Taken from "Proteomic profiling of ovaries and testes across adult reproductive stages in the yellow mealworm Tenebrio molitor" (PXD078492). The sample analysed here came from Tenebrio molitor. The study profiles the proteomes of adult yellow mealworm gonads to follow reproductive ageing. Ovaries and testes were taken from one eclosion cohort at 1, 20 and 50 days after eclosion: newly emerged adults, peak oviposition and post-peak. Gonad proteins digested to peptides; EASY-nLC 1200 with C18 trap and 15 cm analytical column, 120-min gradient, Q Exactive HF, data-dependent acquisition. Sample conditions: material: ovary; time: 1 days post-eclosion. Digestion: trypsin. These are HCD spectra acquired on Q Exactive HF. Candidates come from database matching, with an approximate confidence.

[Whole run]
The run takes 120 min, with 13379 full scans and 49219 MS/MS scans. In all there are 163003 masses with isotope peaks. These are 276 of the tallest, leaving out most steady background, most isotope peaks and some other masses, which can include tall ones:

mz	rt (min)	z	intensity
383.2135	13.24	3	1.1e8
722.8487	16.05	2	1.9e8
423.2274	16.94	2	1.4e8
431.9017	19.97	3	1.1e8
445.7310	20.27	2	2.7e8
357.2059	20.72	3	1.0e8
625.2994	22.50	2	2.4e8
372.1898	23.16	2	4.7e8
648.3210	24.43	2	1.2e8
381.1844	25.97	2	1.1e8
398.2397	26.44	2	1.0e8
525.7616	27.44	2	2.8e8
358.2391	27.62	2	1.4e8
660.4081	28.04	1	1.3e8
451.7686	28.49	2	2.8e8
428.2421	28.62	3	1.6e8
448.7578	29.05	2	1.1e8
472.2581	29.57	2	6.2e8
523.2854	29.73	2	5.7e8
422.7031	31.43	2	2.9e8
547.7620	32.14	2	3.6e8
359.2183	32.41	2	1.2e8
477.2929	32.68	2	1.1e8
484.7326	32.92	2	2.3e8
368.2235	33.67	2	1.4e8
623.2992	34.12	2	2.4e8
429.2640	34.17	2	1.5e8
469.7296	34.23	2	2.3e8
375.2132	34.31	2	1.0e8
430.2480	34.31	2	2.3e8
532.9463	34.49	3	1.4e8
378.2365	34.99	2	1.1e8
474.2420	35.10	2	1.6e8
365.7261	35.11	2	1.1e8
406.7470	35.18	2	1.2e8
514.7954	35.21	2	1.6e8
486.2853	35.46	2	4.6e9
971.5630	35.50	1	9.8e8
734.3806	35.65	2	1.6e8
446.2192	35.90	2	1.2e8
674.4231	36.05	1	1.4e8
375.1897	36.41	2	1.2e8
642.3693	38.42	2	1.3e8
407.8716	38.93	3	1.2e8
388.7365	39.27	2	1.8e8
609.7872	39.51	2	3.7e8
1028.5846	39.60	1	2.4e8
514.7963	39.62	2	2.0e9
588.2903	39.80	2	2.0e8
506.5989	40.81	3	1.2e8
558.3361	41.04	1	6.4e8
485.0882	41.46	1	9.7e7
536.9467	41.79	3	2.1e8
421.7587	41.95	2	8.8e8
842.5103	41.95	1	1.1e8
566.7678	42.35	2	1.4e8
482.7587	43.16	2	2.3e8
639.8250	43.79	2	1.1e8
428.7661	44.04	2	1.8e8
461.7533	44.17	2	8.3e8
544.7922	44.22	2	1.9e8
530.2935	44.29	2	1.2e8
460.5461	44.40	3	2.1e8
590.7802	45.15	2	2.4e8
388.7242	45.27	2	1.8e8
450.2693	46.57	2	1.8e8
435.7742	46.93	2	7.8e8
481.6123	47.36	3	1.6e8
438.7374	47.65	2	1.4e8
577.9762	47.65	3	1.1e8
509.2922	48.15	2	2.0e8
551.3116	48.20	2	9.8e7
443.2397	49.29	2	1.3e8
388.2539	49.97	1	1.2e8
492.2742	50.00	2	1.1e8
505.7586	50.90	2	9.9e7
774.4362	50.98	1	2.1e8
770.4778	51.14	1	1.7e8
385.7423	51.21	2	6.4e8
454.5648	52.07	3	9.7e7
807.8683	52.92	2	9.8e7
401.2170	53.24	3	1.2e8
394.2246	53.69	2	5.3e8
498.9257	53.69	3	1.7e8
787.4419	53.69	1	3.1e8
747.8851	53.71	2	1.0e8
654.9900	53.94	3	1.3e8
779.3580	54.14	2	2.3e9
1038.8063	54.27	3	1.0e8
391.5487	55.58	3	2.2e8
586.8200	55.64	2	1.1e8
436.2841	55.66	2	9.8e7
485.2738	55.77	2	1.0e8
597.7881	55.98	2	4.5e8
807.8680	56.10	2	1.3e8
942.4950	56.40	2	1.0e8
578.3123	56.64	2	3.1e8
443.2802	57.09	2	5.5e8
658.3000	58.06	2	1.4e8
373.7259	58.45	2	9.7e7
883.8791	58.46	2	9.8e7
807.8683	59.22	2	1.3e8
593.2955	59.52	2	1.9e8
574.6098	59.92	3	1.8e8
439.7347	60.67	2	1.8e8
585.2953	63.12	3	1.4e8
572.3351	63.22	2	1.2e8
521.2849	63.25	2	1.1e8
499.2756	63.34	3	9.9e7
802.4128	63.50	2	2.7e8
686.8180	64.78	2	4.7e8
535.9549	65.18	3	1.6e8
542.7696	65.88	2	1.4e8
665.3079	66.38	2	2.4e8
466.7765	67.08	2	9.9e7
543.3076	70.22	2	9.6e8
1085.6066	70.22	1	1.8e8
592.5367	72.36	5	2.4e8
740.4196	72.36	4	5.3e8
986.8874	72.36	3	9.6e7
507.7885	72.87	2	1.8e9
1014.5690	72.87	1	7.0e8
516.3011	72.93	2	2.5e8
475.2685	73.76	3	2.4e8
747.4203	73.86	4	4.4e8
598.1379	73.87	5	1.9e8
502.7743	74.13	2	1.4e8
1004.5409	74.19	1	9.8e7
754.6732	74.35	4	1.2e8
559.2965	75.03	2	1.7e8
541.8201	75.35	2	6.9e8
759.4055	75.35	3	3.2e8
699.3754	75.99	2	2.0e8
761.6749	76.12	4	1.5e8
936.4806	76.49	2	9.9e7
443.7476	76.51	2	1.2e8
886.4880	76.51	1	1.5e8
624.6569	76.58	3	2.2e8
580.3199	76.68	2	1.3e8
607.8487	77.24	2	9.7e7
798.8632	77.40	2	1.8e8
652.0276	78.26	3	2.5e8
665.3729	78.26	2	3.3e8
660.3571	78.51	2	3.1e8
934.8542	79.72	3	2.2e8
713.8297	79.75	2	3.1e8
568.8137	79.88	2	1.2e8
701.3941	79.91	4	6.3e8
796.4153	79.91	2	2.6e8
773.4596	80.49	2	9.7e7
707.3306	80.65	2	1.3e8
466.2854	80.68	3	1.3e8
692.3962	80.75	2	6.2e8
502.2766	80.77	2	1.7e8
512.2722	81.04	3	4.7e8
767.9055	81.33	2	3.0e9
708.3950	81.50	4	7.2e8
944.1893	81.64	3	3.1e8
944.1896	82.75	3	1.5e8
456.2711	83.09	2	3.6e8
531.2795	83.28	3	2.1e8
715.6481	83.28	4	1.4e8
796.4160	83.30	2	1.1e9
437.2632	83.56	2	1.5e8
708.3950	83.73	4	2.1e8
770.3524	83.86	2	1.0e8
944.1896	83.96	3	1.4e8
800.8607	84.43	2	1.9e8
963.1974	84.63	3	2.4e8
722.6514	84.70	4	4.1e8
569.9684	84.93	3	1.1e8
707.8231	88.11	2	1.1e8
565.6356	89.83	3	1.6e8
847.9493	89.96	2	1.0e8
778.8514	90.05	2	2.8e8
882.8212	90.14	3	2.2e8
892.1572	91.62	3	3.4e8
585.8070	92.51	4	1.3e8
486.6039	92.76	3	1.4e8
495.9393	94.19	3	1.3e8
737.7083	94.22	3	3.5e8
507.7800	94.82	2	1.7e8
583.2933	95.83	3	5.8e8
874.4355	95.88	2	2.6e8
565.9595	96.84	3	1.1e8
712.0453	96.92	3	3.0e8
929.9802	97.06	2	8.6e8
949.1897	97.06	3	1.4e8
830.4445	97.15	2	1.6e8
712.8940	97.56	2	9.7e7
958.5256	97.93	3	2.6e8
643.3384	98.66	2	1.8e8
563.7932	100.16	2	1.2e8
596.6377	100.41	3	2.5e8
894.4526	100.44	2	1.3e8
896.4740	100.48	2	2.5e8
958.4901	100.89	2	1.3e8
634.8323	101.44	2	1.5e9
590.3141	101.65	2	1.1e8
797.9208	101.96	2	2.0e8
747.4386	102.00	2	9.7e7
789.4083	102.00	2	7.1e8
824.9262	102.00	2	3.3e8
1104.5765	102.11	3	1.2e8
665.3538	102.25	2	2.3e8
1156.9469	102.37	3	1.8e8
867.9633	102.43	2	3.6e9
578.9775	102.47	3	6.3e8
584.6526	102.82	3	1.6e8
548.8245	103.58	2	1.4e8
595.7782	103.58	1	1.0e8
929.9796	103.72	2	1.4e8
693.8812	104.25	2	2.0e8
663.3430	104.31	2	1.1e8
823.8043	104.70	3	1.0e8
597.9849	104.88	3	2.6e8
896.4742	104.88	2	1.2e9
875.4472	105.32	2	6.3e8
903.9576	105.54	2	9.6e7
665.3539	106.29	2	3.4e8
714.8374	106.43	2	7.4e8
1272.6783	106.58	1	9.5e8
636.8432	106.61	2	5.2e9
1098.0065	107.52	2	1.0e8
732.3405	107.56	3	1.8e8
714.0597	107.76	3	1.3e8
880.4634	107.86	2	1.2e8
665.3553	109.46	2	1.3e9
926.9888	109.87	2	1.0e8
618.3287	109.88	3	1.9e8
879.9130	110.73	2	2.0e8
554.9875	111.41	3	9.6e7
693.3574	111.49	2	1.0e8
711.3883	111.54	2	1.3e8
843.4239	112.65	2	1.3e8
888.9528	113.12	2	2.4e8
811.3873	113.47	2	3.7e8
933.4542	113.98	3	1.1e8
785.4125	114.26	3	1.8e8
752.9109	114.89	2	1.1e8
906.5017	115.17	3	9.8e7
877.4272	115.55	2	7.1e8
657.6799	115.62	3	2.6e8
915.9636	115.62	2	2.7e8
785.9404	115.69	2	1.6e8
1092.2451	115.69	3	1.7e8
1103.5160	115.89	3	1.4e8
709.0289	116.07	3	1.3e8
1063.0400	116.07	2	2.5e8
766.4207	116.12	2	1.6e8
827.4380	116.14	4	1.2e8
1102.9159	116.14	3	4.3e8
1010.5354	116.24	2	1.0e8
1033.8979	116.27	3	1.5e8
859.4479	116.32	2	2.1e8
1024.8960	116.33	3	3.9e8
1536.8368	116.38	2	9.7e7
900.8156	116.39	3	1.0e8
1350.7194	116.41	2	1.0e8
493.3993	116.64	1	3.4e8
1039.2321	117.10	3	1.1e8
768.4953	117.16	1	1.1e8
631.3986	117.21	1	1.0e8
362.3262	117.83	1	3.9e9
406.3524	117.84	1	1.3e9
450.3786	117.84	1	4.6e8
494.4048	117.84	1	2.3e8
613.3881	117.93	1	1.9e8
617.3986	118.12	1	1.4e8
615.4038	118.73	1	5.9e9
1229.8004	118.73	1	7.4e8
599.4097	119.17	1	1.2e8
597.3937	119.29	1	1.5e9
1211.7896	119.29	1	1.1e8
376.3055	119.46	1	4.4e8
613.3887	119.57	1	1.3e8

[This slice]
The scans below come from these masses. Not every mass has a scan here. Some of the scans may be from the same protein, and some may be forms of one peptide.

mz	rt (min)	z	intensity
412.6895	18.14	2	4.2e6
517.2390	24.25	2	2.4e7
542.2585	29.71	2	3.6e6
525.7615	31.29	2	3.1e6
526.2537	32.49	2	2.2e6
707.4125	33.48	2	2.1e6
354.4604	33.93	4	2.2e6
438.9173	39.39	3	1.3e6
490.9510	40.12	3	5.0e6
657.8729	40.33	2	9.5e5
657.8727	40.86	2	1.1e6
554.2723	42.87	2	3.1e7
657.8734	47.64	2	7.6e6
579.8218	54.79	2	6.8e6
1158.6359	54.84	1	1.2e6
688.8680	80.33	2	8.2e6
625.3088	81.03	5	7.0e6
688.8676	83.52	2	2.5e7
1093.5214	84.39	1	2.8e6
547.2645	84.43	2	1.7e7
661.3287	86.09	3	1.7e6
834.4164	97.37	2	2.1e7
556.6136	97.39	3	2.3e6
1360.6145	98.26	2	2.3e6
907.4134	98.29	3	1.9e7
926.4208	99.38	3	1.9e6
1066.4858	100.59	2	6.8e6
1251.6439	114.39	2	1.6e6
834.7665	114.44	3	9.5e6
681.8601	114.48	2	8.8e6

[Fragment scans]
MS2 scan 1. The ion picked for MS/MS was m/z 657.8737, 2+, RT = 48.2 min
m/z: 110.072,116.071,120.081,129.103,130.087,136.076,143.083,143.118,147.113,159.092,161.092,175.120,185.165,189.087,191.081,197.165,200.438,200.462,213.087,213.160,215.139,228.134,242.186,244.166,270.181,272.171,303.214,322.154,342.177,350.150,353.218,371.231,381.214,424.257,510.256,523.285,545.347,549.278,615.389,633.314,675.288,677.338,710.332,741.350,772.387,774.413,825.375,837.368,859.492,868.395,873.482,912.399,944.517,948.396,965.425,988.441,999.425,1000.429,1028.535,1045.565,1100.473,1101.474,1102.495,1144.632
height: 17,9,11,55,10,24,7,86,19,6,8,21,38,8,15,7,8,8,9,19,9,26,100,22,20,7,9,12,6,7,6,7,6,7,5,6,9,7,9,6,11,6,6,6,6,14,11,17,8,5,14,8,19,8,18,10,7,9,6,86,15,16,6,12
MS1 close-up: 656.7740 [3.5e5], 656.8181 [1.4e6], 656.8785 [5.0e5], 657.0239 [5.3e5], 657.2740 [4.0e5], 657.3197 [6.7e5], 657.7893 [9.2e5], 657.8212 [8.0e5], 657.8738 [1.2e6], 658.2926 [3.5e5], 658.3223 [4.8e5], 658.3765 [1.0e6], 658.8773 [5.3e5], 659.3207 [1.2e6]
Fragment ions: y1 +R 175.120; y2 +K 303.214; y4 +IE 545.347; y6 +ND 774.413; y7 +V 873.482; y8 +A 944.517; y9 +T 1045.565; y9(2+) 523.285; y10 +V 1144.632; b2 +[Carbamidomethyl]-LV 270.181; b3 +T 371.231; y9-17 1028.535; b3-18 353.218; b4-18 424.257; a1 143.118; a2 242.186
Best candidate: [Carbamidomethyl]-LVTAVNDIEKR
Reliability: moderate
Alternative assignments: none found

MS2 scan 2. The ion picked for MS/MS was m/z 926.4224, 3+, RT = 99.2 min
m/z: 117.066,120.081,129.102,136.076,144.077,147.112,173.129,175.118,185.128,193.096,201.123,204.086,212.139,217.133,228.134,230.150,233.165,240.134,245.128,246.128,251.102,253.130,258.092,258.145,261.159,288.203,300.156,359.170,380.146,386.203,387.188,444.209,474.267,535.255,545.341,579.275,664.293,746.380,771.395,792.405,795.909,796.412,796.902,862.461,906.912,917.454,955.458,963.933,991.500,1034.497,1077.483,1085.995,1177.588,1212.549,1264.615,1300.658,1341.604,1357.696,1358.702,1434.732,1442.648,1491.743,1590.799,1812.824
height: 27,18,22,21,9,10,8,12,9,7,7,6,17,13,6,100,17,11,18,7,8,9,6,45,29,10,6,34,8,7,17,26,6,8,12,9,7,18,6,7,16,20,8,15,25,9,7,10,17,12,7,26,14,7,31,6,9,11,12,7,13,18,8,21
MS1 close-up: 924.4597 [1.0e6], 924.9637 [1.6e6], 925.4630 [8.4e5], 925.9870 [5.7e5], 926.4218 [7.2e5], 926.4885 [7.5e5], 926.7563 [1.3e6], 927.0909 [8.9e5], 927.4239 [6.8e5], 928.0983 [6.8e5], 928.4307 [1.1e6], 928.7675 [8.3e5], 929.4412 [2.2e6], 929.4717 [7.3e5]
Fragment ions: y1 +K 147.112; y4 +MEQ 535.255; y5 +E 664.293; y7 +YK 955.458; y9 +EQ 1212.549; y10 +E 1341.604; y11 +T 1442.648; y14 +PC[Carbamidomethyl]L 1812.824; y14(2+) 906.912; y15(2+) +N 963.933; y17(2+) +PF 1085.995; b2 +[Carbamidomethyl]-SL 258.145; b3 +E 387.188; b4 +G 444.209; y1-18 129.102; y3-18 386.203; y17-17(2+) 1077.483; b2-18 240.134; a1 117.066; a2 230.150; PF-28 internal 217.133; PF internal 245.128; PC[Carbamidomethyl] internal 258.092; LEG internal 300.156; PFN internal 359.170; immonium F 120.081; immonium Y 136.076
Best candidate: [Carbamidomethyl]-SLEGYPFNPC[Carbamidomethyl]LTEEQYKEMEQK
Reliability: moderate
Alternative assignments: none found

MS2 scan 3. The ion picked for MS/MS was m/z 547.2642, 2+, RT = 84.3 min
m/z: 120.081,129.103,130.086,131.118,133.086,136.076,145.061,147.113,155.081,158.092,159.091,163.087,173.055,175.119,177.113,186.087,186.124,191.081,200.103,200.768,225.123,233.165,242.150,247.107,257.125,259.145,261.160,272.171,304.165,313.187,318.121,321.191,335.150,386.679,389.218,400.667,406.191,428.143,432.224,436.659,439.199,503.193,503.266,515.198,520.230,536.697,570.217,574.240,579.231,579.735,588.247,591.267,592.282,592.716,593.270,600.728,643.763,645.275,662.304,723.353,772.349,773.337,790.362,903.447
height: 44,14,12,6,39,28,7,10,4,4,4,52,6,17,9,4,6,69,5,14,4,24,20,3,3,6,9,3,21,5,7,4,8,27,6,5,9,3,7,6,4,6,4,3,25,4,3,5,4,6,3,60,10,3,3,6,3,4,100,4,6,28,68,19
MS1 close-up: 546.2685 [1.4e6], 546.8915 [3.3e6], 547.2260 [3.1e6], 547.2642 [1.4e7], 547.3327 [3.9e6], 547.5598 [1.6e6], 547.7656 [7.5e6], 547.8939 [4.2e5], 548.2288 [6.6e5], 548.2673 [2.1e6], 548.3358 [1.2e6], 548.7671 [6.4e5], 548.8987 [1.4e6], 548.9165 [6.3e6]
Fragment ions: y1 +R 175.119; y2 +C[Carbamidomethyl] 335.150; y3 +A 406.191; y4 +N 520.230; y5 +A 591.267; y6 +A 662.304; y7 +Q 790.362; y8 +L 903.447; b1 +[Carbamyl]-F 191.081; b2 +L 304.165; b3 +Q 432.224; b4 +A 503.266; y1-17 158.092; y2-17 318.121; y5-17 574.240; y6-17 645.275; y7-17 773.337; a1 163.087; AN internal 186.087; QA internal 200.103; LQ internal 242.150; AAN internal 257.125; LQA internal 313.187; immonium F 120.081
Best candidate: [Carbamyl]-FLQAANAC[Carbamidomethyl]R
Reliability: strong
Alternative assignments: none found

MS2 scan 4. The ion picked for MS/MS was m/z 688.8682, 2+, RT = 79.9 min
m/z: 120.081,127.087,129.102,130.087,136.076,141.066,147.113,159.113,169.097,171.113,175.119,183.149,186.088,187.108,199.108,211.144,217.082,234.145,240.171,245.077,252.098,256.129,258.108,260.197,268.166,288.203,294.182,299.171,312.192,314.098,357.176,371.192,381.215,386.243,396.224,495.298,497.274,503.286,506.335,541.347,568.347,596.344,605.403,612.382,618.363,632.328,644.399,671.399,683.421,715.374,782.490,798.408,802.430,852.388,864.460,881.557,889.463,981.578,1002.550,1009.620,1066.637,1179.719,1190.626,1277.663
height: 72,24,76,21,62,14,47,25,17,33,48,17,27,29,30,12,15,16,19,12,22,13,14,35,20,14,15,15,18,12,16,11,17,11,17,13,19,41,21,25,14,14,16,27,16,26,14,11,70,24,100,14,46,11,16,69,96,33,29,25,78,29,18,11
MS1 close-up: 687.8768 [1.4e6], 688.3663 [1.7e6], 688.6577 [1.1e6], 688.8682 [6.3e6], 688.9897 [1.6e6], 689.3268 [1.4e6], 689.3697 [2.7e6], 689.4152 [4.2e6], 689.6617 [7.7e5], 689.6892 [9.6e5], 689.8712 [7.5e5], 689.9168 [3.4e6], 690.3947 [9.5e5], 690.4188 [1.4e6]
Fragment ions: y1 +K 147.113; y2 +L 260.197; y4 +GE[Carbamidomethyl] 503.286; y7 +GLE 802.430; y8 +S 889.463; y9 +L 1002.550; y11 +ST 1190.626; y12 +S 1277.663; b2 +VS 187.108; b7 632.328; y1-18 129.102; y1-17 130.087; b2-18 169.097; b3-18 256.129; b4-18 357.176; a2 159.113
Best candidate: VSSTLSGLEGE[Carbamidomethyl]LK
Reliability: moderate
Alternative assignments: none found

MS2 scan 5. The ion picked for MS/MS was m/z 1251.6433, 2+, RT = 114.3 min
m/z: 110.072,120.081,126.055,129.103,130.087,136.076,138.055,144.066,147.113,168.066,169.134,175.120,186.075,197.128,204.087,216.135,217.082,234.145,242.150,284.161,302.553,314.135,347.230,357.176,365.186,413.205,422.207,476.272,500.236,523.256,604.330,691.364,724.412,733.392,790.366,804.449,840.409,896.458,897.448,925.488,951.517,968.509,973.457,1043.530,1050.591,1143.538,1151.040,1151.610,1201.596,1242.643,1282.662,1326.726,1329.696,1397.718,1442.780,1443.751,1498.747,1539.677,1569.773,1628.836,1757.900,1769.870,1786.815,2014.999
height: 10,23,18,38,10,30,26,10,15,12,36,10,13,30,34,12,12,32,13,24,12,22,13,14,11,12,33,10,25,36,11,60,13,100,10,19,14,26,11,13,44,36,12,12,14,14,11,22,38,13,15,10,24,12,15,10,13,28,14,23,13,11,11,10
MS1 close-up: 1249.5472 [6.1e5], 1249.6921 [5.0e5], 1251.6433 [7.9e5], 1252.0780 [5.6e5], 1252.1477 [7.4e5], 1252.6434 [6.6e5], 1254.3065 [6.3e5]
Fragment ions: y1 +K 147.113; y2 +S 234.145; y3 +M 365.186; y4 +G 422.207; y5 +T 523.256; y7 +PL 733.392; y8 +Y 896.458; y9 +F 1043.530; y11 +GT 1201.596; y12 +K 1329.696; y13 +L 1442.780; y15 +GE 1628.836; y1-18 129.103; y1-17 130.087; y2-18 216.135; b4-18 357.176; precursor-18(2+) 1242.643; immonium F 120.081; immonium Y 136.076
Best candidate: VSSTLSGLEGELKGTFYPLTGMSK
Reliability: very strong
Alternative assignments: none found

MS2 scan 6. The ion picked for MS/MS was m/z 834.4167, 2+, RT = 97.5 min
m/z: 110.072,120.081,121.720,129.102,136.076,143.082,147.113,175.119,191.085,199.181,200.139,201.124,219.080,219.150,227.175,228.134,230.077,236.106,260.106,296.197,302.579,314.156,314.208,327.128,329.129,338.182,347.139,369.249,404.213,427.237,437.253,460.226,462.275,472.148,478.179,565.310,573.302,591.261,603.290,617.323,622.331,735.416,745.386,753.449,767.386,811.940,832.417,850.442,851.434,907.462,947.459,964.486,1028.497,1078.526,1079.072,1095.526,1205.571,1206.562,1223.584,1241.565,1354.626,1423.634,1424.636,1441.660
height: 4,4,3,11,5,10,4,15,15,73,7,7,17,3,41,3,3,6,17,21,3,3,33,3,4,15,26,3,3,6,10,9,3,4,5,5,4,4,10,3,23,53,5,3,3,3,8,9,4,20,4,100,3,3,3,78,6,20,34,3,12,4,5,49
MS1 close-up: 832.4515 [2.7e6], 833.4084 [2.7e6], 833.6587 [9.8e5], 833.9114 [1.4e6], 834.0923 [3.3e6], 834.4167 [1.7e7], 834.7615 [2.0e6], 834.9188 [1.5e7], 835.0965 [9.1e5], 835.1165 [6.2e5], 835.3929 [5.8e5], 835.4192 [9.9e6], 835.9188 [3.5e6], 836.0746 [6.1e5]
Fragment ions: y1 +R 175.119; y2 +Y 338.182; y3 +V 437.253; y4 +Q 565.310; y5 +G 622.331; y6 +L 735.416; y7 +D 850.442; y8 +G 907.462; y9 +G 964.486; y10 +M 1095.526; y11 +Q 1223.584; y12 +M 1354.626; y13 +S 1441.660; b2 +II 227.175; b3 +S 314.208; b5 +MQ 573.302; y9-17 947.459; y11-18 1205.571; y11-17 1206.562; y11-18(2+) 603.290; y13-18 1423.634; y13-17 1424.636; b3-18 296.197; b4-18 427.237; b10-18 1028.497; a2 199.181; SM-28 internal 191.085; QV-28 internal 200.139; IS internal 201.124; SM internal 219.080; QV internal 228.134; GGD internal 230.077; MQ internal 260.106; SMQ-18 internal 329.129; SMQ internal 347.139; ISMQ internal 460.226; SMQM internal 478.179; immonium Y 136.076
Best candidate: IISMQMGGDLGQVYR
Reliability: very strong
Alternative assignments: none found

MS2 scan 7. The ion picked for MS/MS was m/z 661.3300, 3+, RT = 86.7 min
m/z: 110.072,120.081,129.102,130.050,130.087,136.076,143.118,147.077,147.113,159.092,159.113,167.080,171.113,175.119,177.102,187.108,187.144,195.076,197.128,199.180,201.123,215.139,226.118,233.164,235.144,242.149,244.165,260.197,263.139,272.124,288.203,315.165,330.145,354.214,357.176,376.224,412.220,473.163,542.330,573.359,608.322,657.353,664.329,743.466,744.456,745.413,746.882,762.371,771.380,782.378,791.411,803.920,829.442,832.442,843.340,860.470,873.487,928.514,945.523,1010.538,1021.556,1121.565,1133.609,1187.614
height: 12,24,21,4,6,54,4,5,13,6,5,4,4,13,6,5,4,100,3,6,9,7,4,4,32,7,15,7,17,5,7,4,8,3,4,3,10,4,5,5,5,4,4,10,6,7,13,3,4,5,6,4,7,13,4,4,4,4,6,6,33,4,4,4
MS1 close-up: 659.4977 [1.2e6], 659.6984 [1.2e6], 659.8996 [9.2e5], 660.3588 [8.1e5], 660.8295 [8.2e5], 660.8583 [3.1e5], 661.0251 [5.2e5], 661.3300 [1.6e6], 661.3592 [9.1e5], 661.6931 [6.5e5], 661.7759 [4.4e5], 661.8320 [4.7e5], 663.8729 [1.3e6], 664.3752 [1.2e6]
Fragment ions: y1 +K 147.113; y2 +L 260.197; y7 745.413; y8 +S 832.442; y9 +L 945.523; y11 +ST 1133.609; y1-18 129.102; y1-17 130.087
Best candidate: EM[Oxidation]EQKVSSTLSGLEGELK with an M+1 precursor
Reliability: strong
Alternative assignments: none found

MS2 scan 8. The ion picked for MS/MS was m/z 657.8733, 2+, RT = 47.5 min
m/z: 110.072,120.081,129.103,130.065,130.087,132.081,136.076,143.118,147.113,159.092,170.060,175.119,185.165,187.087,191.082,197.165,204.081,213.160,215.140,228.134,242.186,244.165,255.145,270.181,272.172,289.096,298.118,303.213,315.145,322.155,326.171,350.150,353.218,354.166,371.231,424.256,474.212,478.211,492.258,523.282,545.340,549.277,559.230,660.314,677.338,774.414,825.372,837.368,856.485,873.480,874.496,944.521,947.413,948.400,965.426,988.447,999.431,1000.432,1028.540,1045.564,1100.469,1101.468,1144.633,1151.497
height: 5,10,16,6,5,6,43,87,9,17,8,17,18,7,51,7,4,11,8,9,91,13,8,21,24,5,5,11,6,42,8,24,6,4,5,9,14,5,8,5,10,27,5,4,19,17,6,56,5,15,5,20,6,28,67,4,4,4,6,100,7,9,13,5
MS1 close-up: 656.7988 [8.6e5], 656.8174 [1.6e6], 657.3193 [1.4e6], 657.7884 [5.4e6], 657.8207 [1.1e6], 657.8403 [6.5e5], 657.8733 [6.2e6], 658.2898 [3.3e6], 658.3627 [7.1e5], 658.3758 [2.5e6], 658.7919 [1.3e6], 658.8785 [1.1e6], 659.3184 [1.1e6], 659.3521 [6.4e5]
Fragment ions: y1 +R 175.119; y2 +K 303.213; y4 +IE 545.340; y6 +ND 774.414; y7 +V 873.480; y8 +A 944.521; y9 +T 1045.564; y9(2+) 523.282; y10 +V 1144.633; b2 +[Carbamidomethyl]-LV 270.181; b3 +T 371.231; y9-17 1028.540; b3-18 353.218; b4-18 424.256; a1 143.118; a2 242.186
Best candidate: [Carbamidomethyl]-LVTAVNDIEKR
Reliability: moderate
Alternative assignments: none found

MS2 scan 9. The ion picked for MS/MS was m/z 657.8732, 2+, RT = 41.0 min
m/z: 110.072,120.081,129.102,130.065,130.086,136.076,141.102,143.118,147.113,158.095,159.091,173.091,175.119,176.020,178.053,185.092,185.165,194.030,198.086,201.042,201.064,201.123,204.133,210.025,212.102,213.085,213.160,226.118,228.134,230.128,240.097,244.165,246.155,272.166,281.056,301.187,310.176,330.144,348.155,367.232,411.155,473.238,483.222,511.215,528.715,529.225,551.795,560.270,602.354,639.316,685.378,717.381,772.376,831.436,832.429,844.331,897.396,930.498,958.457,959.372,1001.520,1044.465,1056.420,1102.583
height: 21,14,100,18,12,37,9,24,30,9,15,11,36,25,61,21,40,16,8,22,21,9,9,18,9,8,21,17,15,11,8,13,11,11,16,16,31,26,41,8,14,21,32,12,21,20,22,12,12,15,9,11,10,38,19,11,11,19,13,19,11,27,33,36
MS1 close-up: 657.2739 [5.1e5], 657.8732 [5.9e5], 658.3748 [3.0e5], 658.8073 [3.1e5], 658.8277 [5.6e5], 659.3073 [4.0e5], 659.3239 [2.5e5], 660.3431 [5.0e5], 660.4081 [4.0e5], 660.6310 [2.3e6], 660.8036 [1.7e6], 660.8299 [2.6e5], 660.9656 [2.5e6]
Fragment ions: y1 +R 175.119; y4 +IE[Carbamidomethyl]K 602.354; y5 +D 717.381; y6 +N 831.436; y7 +V 930.498; y9 +TA 1102.583; y9(2+) 551.795; b2 +LV 213.160; y1-17 158.095; b4-18 367.232; a2 185.165; NDIE[Carbamidomethyl] internal 529.225
Best candidate: LVTAVNDIE[Carbamidomethyl]KR
Reliability: weak
Alternative assignments: LVTAVNDIEK[Carbamidomethyl]R [very weak]

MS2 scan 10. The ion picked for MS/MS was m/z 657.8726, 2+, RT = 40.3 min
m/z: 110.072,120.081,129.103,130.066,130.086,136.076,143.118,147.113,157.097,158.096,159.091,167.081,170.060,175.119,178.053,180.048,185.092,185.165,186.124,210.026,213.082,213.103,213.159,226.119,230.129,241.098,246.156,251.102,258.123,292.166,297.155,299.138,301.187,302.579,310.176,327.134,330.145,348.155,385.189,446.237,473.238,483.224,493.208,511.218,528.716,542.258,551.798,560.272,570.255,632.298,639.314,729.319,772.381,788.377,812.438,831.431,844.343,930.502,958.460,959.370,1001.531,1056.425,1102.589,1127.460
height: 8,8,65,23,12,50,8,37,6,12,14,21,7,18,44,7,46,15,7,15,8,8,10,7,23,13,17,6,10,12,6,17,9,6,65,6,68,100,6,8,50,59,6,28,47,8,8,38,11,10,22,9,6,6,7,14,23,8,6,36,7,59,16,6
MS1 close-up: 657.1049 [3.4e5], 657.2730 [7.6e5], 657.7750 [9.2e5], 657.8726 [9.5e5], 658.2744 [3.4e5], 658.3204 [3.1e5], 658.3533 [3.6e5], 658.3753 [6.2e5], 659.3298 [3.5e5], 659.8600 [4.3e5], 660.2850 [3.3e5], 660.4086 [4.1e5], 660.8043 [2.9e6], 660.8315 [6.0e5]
Fragment ions: y1 +R 175.119; y6 831.431; y7 +V 930.502; y8 +A 1001.531; y9 +T 1102.589; y9(2+) 551.798; b2 +LV 213.159; a2 185.165
Best candidate: LVTAVNDIE[Carbamidomethyl]KR
Reliability: very weak
Alternative assignments: LVTAVND[Carbamidomethyl]IEKR [very weak]; LVTAVNDIEK[Carbamidomethyl]R [very weak]

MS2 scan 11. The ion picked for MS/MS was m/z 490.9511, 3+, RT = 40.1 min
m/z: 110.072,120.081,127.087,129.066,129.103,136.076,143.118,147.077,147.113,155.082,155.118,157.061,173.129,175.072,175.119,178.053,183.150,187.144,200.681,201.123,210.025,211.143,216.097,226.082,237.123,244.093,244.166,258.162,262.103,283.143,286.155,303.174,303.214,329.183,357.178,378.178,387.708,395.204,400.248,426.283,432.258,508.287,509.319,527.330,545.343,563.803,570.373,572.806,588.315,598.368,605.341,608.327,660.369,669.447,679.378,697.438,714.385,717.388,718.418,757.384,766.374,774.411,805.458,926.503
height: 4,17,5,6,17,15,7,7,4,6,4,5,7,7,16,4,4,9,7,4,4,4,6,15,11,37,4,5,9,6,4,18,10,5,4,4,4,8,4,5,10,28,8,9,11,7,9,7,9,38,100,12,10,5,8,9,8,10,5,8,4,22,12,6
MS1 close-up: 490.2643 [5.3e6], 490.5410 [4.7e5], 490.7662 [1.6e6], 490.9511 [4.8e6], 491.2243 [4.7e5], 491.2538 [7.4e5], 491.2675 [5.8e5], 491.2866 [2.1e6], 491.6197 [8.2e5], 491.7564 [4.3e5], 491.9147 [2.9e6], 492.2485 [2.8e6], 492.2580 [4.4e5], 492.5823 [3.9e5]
Fragment ions: y1 +R 175.119; y2 +K 303.214; y3 +E 432.258; y4 +I 545.343; y5 +D 660.369; y6 +N 774.411; y6(2+) 387.708; b3 +[Carbamidomethyl]-RLV 426.283; b4 +T 527.330; b5 +A 598.368; b6 +V 697.438; b8 +ND 926.503; y6-17 757.384; b4-18 509.319; a5 570.373
Best candidate: [Carbamidomethyl]-RLVTAVNDIEKR
Reliability: moderate
Alternative assignments: none found

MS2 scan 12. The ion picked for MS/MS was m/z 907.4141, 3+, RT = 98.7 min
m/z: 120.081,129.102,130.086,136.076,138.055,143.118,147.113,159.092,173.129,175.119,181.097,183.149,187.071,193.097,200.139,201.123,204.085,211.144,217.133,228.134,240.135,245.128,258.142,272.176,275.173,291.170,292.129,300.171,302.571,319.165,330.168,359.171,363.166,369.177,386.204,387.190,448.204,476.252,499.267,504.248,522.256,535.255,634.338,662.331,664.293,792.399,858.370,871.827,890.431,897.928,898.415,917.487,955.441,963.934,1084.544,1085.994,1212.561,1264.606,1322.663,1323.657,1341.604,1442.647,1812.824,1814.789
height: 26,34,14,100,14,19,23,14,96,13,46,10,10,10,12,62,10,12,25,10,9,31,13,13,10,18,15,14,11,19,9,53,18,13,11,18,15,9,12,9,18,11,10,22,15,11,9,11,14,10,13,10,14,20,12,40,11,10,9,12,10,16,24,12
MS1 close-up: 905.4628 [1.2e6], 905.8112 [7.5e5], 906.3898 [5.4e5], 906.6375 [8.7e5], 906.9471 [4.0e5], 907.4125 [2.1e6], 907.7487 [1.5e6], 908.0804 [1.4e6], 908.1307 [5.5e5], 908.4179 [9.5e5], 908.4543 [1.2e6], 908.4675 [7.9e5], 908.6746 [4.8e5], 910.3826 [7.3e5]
Fragment ions: y1 +K 147.113; y2 +Q 275.173; y4 +ME 535.255; y5 +E 664.293; y6 +K 792.399; y7 +Y 955.441; y9 +EQ 1212.561; y10 +E 1341.604; y11 +T 1442.647; y14 +PC[Carbamidomethyl]L 1812.824; y15(2+) +N 963.934; y17(2+) +PF 1085.994; b2 +SL 201.123; b3 +E 330.168; b4 +G 387.190; y1-18 129.102; y1-17 130.086; y2-17 258.142; y3-18 386.204; b4-18 369.177; a2 173.129; EG internal 187.071; PF-28 internal 217.133; PF internal 245.128; QY internal 292.129; PFN internal 359.171; immonium F 120.081; immonium Y 136.076
Best candidate: SLEGYPFNPC[Carbamidomethyl]LTEEQYKEMEQK
Reliability: very strong
Alternative assignments: none found

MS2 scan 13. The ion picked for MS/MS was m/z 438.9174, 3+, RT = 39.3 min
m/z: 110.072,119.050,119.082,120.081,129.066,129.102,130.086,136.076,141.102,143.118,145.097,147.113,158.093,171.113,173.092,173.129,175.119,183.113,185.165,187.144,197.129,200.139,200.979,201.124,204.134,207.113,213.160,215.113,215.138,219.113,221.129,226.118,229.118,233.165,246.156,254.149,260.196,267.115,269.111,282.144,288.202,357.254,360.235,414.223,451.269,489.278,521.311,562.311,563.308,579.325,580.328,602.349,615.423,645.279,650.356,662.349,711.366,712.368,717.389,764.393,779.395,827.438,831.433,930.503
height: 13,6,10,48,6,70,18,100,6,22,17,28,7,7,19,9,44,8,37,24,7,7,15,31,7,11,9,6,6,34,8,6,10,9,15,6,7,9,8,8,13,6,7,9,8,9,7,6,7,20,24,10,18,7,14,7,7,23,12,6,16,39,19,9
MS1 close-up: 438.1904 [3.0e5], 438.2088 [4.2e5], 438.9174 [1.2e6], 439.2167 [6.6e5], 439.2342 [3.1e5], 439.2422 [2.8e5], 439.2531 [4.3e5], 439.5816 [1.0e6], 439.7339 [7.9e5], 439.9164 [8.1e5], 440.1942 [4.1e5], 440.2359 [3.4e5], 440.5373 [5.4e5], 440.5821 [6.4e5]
Fragment ions: -
Best candidate: no confident match

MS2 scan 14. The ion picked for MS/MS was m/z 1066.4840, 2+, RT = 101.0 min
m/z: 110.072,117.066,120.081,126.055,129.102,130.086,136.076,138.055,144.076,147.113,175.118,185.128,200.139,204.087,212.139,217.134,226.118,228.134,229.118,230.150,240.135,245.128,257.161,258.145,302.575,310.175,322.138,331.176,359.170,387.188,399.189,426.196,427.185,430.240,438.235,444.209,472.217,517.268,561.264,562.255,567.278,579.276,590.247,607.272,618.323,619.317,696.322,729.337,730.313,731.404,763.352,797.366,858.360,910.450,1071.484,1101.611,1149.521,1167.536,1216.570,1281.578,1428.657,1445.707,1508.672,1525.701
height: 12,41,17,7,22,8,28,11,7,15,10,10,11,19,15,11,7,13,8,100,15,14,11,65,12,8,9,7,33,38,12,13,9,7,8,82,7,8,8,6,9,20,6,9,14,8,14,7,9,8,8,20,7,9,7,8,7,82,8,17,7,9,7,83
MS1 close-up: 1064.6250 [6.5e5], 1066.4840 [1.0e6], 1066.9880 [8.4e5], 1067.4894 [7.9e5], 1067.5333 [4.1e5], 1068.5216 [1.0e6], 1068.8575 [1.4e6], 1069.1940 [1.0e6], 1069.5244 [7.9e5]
Fragment ions: y1 +K 147.113; y2 +Y 310.175; y3 +Q 438.235; y4 +E 567.278; y5 +E 696.322; y6 +T 797.366; y7 +L 910.450; y9 +PC[Carbamidomethyl] 1167.536; y10 +N 1281.578; y11 +F 1428.657; y12 +P 1525.701; y12(2+) 763.352; b2 +[Carbamidomethyl]-SL 258.145; b3 +E 387.188; b4 +G 444.209; b5 +Y 607.272; y1-18 129.102; y1-17 130.086; y9-18 1149.521; y12-17 1508.672; b2-18 240.135; b4-18 426.196; a1 117.066; a2 230.150; a5 579.276; PF-28 internal 217.134; PF internal 245.128; PFN internal 359.170; PFNPC[Carbamidomethyl]L internal 729.337; PC[Carbamidomethyl]LTEE internal 730.313; immonium F 120.081; immonium Y 136.076
Best candidate: [Carbamidomethyl]-SLEGYPFNPC[Carbamidomethyl]LTEEQYK
Reliability: moderate
Alternative assignments: none found

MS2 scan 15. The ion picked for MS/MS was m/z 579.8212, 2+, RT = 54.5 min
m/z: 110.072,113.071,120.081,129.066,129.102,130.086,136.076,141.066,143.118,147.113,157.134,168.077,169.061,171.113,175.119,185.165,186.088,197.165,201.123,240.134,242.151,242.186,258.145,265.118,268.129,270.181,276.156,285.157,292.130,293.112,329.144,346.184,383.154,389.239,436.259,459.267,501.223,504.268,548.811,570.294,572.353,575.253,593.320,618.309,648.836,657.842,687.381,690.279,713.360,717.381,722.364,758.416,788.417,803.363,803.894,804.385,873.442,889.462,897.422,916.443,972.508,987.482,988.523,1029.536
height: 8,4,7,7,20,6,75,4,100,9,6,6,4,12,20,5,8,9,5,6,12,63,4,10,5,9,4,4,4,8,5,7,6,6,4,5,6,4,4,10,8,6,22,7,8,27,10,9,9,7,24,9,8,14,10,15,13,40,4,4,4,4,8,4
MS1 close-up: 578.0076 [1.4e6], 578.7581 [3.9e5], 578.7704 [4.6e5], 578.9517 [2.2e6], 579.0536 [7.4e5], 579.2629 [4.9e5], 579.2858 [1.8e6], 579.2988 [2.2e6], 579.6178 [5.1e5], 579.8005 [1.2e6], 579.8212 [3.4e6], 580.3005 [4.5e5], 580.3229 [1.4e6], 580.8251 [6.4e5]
Fragment ions: y1 +K 147.113; y2 +E 276.156; y3 +I 389.239; y4 +D 504.268; y5 +N 618.309; y6 +V 717.381; y7 +A 788.417; y8 +T 889.462; y9 +V 988.523; b1 +[Carbamidomethyl]-L 171.113; b2 +V 270.181; y1-18 129.102; y1-17 130.086; y2-18 258.145; a1 143.118; a2 242.186; AVN internal 285.157; VND internal 329.144
Best candidate: [Carbamidomethyl]-LVTAVNDIEK
Reliability: strong
Alternative assignments: none found

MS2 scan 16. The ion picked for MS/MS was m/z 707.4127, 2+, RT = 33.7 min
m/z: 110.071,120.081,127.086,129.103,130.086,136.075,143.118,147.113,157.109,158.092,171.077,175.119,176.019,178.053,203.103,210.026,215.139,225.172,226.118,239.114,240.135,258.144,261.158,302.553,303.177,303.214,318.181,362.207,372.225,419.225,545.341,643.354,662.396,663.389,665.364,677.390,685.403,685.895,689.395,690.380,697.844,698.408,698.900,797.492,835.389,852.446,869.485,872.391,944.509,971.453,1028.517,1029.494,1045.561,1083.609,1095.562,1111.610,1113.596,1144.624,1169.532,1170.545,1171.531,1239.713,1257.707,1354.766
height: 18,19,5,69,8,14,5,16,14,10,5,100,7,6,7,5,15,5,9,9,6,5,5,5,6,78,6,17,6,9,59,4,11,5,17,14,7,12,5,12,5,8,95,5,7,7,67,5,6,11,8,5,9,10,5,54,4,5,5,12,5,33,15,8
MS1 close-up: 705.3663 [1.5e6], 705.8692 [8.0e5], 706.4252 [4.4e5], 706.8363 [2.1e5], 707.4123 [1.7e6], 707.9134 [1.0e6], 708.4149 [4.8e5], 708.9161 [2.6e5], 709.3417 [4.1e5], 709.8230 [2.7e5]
Fragment ions: y1 +R 175.119; y2 +K 303.214; y4 +IE 545.341; y8 944.509; y9 +T 1045.561; y10 +V 1144.624; y11 +L 1257.707; b8 869.485; b10 +IE 1111.610; b11 +K 1239.713; y1-18 157.109; y1-17 158.092; b8-17 852.446; a10 1083.609; precursor-18(2+) 698.408; precursor-17(2+) 698.900; EK-18 internal 240.135; EK internal 258.144
Best candidate: RLVTAVNDIEKR
Reliability: very strong
Alternative assignments: none found

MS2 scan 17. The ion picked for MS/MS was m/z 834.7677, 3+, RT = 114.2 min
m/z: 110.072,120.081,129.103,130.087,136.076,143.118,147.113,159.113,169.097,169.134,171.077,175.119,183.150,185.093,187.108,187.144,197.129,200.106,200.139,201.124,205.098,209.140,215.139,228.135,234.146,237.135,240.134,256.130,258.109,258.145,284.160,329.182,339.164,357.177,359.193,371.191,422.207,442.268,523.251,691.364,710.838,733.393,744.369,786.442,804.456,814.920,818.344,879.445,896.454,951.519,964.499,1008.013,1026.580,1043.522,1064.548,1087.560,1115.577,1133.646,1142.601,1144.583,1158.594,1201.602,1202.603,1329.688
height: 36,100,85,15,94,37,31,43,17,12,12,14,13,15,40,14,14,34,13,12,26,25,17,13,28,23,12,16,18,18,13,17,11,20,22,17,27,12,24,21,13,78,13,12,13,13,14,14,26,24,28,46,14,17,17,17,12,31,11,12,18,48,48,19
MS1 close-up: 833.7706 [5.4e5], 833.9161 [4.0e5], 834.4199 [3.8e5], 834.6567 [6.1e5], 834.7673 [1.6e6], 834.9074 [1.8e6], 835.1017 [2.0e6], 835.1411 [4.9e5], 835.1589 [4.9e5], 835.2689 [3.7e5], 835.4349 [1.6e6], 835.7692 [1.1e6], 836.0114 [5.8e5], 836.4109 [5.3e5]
Same neutral mass as scan 5, at another charge and at about the same time. Recurring here: that scan's y2, y4, y5, y7, y8, y9, y11 and y12.
Fragment ions: y1 +K 147.113; y2 +S 234.146; y4 +GM 422.207; y5 +T 523.251; y7 +PL 733.393; y8 +Y 896.454; y9 +F 1043.522; y10 +T 1144.583; y11 +G 1201.602; y12 +K 1329.688; y15(2+) +GEL 814.920; y16(2+) +E 879.445; y18(2+) +GL 964.499; y19(2+) +S 1008.013; y20(2+) +L 1064.548; y22(2+) +ST 1158.594; b2 +VS 187.108; y1-18 129.103; y1-17 130.087; b2-18 169.097; b3-18 256.130; b4-18 357.177; a2 159.113; TL-28 internal 187.144; TL-18 internal 197.129; LS internal 201.124; TL internal 215.139; LSG-18 internal 240.134; LSG internal 258.145; TLSG internal 359.193; immonium F 120.081; immonium Y 136.076; y11+i 1202.603
Best candidate: VSSTLSGLEGELKGTFYPLTGMSK
Reliability: very strong
Alternative assignments: none found

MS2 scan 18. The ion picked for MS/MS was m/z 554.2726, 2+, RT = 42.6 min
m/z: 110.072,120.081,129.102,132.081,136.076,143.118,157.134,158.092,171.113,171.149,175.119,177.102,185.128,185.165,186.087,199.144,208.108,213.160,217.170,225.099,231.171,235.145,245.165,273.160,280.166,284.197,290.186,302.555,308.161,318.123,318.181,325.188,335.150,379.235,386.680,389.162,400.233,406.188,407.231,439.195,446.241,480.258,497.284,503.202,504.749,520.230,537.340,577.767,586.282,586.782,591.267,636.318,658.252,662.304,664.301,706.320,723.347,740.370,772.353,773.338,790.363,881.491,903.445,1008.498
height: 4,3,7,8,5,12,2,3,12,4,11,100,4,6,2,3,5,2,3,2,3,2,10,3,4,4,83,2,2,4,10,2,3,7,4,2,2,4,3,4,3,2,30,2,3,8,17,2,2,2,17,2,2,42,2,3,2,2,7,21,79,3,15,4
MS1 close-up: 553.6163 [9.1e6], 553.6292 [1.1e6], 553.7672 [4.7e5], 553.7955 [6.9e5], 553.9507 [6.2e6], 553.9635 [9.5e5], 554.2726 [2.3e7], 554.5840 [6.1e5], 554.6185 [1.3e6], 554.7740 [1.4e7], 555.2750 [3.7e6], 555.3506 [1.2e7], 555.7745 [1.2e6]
Against scan 3, this peptide measures about 14.02 Da heavier. Shared peaks include that scan's y1, y2, y3, y4, y5, y6, y7 and y8. Shifted by that mass: that scan's b2 to 318.181, b3 to 446.241.
Fragment ions: y1 +R 175.119; y2 +C[Carbamidomethyl] 335.150; y3 +A 406.188; y4 +N 520.230; y5 +A 591.267; y6 +A 662.304; y7 +Q 790.363; y8 +L 903.445; b2 +[Carbamidomethyl]-FL 318.181; b3 +Q 446.241; y1-17 158.092; y2-17 318.123; y3-17 389.162; y4-17 503.202; y7-17 773.338; a1 177.102; a2 290.186; AN internal 186.087; immonium F 120.081
Best candidate: [Carbamidomethyl]-FLQAANAC[Carbamidomethyl]R
Reliability: strong
Alternative assignments: none found

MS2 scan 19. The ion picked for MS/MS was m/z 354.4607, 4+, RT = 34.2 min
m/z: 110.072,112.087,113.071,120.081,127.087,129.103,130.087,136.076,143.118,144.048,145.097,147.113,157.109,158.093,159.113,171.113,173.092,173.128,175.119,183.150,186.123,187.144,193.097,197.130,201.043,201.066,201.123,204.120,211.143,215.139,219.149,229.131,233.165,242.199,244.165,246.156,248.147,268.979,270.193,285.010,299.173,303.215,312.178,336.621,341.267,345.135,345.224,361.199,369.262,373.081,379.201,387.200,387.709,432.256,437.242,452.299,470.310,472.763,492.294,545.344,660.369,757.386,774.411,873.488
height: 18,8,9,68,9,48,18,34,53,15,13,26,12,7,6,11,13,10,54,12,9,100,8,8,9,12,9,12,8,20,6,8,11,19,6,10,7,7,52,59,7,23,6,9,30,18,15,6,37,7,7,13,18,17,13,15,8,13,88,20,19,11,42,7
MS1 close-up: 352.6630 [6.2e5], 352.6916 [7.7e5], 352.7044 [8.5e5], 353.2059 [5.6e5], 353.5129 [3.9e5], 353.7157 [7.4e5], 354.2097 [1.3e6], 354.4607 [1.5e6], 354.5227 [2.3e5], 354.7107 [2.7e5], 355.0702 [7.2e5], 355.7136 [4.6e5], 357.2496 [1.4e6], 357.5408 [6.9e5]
Fragment ions: y1 +R 175.119; y2 +K 303.215; y3 +E 432.256; y4 +I 545.344; y5 +D 660.369; y6 +N 774.411; y6(2+) 387.709; y7 +V 873.488; y7(2+) 437.242; y8(2+) +A 472.763; b2 +RL 270.193; b3 +V 369.262; b4 +T 470.310; y1-18 157.109; y1-17 158.093; y6-17 757.386; y6-17(2+) 379.201; b2-17(2+) 127.087; b4-18 452.299; a2 242.199; a3 341.267; immonium R-17 112.087
Best candidate: RLVTAVNDIEKR with an M+1 precursor
Reliability: very strong
Alternative assignments: none found

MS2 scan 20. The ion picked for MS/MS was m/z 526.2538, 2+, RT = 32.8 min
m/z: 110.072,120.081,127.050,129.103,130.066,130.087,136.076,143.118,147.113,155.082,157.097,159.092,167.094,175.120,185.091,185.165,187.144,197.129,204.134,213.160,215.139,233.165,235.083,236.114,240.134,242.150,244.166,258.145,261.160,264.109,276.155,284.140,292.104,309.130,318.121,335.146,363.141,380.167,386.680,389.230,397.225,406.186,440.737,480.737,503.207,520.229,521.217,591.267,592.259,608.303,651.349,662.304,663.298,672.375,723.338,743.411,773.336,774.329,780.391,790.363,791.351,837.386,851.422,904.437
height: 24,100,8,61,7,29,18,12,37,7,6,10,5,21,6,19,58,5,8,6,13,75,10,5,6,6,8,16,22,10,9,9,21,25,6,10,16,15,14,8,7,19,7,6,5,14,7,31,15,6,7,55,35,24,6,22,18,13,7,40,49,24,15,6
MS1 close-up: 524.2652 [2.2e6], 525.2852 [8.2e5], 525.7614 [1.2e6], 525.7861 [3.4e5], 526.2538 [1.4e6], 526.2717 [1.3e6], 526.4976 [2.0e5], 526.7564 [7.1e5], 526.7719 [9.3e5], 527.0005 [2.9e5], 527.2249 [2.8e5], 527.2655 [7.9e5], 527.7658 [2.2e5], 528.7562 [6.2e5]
Relative to scan 18, the neutral mass is about 56.04 Da lighter. Recurring here: scan 18's y1, y2, y3, y4, y5 and y6.
Fragment ions: y1 +R 175.120; y2 +C[Carbamidomethyl] 335.146; y3 +A 406.186; y4 +N 520.229; y5 +A 591.267; y6 +A 662.304; y7 +Q[Deamidated] 791.351; y8 +L 904.437; b2 +FL 261.160; y2-17 318.121; y4-17 503.207; y7-17 774.329; a2 233.165; immonium F 120.081
Best candidate: FLQ[Deamidated]AANAC[Carbamidomethyl]R
Reliability: very strong
Alternative assignments: none found

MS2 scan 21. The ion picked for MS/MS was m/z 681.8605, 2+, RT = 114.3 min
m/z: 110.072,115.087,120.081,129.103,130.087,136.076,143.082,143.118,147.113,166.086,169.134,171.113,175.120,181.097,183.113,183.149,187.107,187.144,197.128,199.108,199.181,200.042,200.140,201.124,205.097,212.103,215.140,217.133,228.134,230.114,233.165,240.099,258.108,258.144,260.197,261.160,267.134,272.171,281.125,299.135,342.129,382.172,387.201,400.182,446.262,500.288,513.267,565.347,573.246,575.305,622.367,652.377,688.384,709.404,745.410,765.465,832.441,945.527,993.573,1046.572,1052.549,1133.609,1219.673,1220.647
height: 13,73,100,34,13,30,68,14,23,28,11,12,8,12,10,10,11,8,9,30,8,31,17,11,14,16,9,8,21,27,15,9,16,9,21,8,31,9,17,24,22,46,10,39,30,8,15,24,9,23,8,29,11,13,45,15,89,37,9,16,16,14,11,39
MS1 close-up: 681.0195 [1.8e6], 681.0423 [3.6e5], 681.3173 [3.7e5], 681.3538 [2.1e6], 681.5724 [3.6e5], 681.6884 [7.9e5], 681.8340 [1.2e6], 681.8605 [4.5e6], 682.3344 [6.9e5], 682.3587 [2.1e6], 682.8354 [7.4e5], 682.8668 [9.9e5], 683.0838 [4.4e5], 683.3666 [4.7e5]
Fragment ions: y1 +K 147.113; y2 +L 260.197; y4 +GE 446.262; y5 +E 575.305; y6 +L 688.384; y7 +G 745.410; y8 +S 832.441; y9 +L 945.527; y10 +T 1046.572; y11 +S 1133.609; y12 +S 1220.647; b1 +[Carbamyl]-V 143.082; b2 +S 230.114; y1-18 129.103; y1-17 130.087; b2-18 212.103; b3-18 299.135; b4-18 400.182; b5-18 513.267; a1 115.087; GL-28 internal 143.118; GL internal 171.113; LS-18 internal 183.113; TL-28 internal 187.144; TL-18 internal 197.128; LS internal 201.124; TL internal 215.140; LSG internal 258.144
Best candidate: [Carbamyl]-VSSTLSGLEGELK
Reliability: strong
Alternative assignments: none found

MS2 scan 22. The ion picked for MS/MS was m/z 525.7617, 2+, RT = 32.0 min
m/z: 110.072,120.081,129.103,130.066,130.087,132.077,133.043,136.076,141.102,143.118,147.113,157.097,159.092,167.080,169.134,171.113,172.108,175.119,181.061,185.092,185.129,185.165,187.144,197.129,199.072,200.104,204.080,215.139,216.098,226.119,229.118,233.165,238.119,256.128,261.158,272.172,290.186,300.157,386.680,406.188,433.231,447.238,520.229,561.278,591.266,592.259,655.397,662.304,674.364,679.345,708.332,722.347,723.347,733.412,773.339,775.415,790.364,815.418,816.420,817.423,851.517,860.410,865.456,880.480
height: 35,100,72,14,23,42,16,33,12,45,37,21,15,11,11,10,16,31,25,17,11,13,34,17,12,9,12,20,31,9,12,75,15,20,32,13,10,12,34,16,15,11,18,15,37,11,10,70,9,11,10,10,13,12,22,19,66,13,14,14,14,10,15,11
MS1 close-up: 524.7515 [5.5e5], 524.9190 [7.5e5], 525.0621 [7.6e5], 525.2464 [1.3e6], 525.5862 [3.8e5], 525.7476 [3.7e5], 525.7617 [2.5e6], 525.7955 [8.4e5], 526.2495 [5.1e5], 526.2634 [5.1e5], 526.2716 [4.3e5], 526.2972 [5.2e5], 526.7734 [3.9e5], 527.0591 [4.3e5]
Relative to scan 18, the neutral mass is about 57.02 Da lighter. Recurring here: scan 18's y1, y3, y4, y5, y6 and y7. Shifted by that mass: scan 18's b2 to 261.158.
Fragment ions: y1 +R 175.119; y3 +AC[Carbamidomethyl] 406.188; y4 +N 520.229; y5 +A 591.266; y6 +A 662.304; y7 +Q 790.364; b2 +FL 261.158; y7-17 773.339; a2 233.165; immonium F 120.081; immonium C(cam) 133.043
Best candidate: FLQAANAC[Carbamidomethyl]R
Reliability: very strong
Alternative assignments: none found

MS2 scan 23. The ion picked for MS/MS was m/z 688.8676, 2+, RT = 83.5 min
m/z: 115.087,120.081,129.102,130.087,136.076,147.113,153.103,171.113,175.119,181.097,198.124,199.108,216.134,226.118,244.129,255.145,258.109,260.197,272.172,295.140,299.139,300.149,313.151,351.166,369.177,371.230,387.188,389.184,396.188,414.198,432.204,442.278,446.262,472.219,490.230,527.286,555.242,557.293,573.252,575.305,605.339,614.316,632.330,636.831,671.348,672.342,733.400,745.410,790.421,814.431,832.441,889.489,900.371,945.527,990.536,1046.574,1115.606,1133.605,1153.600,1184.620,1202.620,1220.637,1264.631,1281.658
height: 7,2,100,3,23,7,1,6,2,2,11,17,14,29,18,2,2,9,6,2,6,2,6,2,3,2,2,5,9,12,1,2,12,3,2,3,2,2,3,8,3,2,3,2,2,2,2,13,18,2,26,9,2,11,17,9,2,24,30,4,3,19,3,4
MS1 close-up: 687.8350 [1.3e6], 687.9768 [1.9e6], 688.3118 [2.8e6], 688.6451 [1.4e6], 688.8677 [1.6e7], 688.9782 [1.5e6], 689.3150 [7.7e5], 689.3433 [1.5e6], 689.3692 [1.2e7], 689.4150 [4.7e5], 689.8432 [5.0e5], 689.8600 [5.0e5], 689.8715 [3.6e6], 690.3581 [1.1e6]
Compared with scan 21, this peptide measures about 14.01 Da heavier. Recurring here: scan 21's y4, y5, y7, y8, y9, y10, y11 and y12. Moved by the same mass: that scan's b2 to 244.129.
Fragment ions: y1 +K 147.113; y2 +L 260.197; y4 +GE 446.262; y5 +E 575.305; y7 +GL 745.410; y8 +S 832.441; y9 +L 945.527; y10 +T 1046.574; y11 +S 1133.605; y12 +S 1220.637; b2 +[Carbamidomethyl]-VS 244.129; b6 632.330; y1-17 130.087; y3-18 371.230; y5-18 557.293; y8-18 814.431; y12-18 1202.620; b2-18 226.118; b3-18 313.151; b4-18 414.198; b5-18 527.286; b6-18 614.316; a1 129.102; a2 216.134; GL internal 171.113; SGLE internal 387.188
Best candidate: [Carbamidomethyl]-VSSTLSGLEGELK
Reliability: moderate
Alternative assignments: none found

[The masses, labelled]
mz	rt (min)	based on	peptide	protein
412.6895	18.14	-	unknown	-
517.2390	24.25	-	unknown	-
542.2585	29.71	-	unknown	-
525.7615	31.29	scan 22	FLQAANAC[Carbamidomethyl]R	arginine kinase (A0A8J6LH90)
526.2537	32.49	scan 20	FLQ[Deamidated]AANAC[Carbamidomethyl]R	arginine kinase (A0A8J6LH90)
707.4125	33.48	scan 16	RLVTAVNDIEKR	arginine kinase (A0A8J6LH90)
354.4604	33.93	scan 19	RLVTAVNDIEKR with an M+1 precursor	arginine kinase (A0A8J6LH90)
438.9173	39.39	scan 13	unknown	-
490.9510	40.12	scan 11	[Carbamidomethyl]-RLVTAVNDIEKR (uncertain)	arginine kinase (A0A8J6LH90), if the peptide is right
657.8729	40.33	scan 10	LVTAVNDIE[Carbamidomethyl]KR (only a guess)	arginine kinase (A0A8J6LH90), if the peptide is right
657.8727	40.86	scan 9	LVTAVNDIE[Carbamidomethyl]KR (uncertain)	arginine kinase (A0A8J6LH90), if the peptide is right
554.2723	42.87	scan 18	[Carbamidomethyl]-FLQAANAC[Carbamidomethyl]R	arginine kinase (A0A8J6LH90)
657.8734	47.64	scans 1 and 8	[Carbamidomethyl]-LVTAVNDIEKR (uncertain)	arginine kinase (A0A8J6LH90), if the peptide is right
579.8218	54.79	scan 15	[Carbamidomethyl]-LVTAVNDIEK	arginine kinase (A0A8J6LH90)
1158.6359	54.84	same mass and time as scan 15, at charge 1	[Carbamidomethyl]-LVTAVNDIEK	arginine kinase (A0A8J6LH90)
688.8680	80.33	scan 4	VSSTLSGLEGE[Carbamidomethyl]LK (uncertain)	arginine kinase (A0A8J6LH90), if the peptide is right
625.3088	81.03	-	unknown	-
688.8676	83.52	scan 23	[Carbamidomethyl]-VSSTLSGLEGELK (uncertain)	arginine kinase (A0A8J6LH90), if the peptide is right
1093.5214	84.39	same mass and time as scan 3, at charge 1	[Carbamyl]-FLQAANAC[Carbamidomethyl]R	arginine kinase (A0A8J6LH90)
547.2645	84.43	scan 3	[Carbamyl]-FLQAANAC[Carbamidomethyl]R	arginine kinase (A0A8J6LH90)
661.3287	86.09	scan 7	EM[Oxidation]EQKVSSTLSGLEGELK with an M+1 precursor	arginine kinase (A0A8J6LH90)
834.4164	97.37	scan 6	IISMQMGGDLGQVYR	arginine kinase (A0A8J6LH90)
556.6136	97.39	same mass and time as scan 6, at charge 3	IISMQMGGDLGQVYR	arginine kinase (A0A8J6LH90)
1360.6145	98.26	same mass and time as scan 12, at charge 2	SLEGYPFNPC[Carbamidomethyl]LTEEQYKEMEQK	arginine kinase (A0A8J6LH90)
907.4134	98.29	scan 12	SLEGYPFNPC[Carbamidomethyl]LTEEQYKEMEQK	arginine kinase (A0A8J6LH90)
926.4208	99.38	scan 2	[Carbamidomethyl]-SLEGYPFNPC[Carbamidomethyl]LTEEQYKEMEQK (uncertain)	arginine kinase (A0A8J6LH90), if the peptide is right
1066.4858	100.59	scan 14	[Carbamidomethyl]-SLEGYPFNPC[Carbamidomethyl]LTEEQYK (uncertain)	arginine kinase (A0A8J6LH90), if the peptide is right
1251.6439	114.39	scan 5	VSSTLSGLEGELKGTFYPLTGMSK	arginine kinase (A0A8J6LH90)
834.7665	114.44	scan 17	VSSTLSGLEGELKGTFYPLTGMSK	arginine kinase (A0A8J6LH90)
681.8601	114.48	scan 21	[Carbamyl]-VSSTLSGLEGELK	arginine kinase (A0A8J6LH90)

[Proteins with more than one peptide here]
- Scans 3, 5, 6, 7, 12, 15, 16, 17, 18, 19, 20, 21 and 22: 8 peptides of arginine kinase (GEV33_003663, A0A8J6LH90). These scans cover residues 129-174, 193-201 and 229-255 of its 1942 residues. Scans 1, 2, 4, 8, 9, 10, 11, 14 and 23 may belong here too.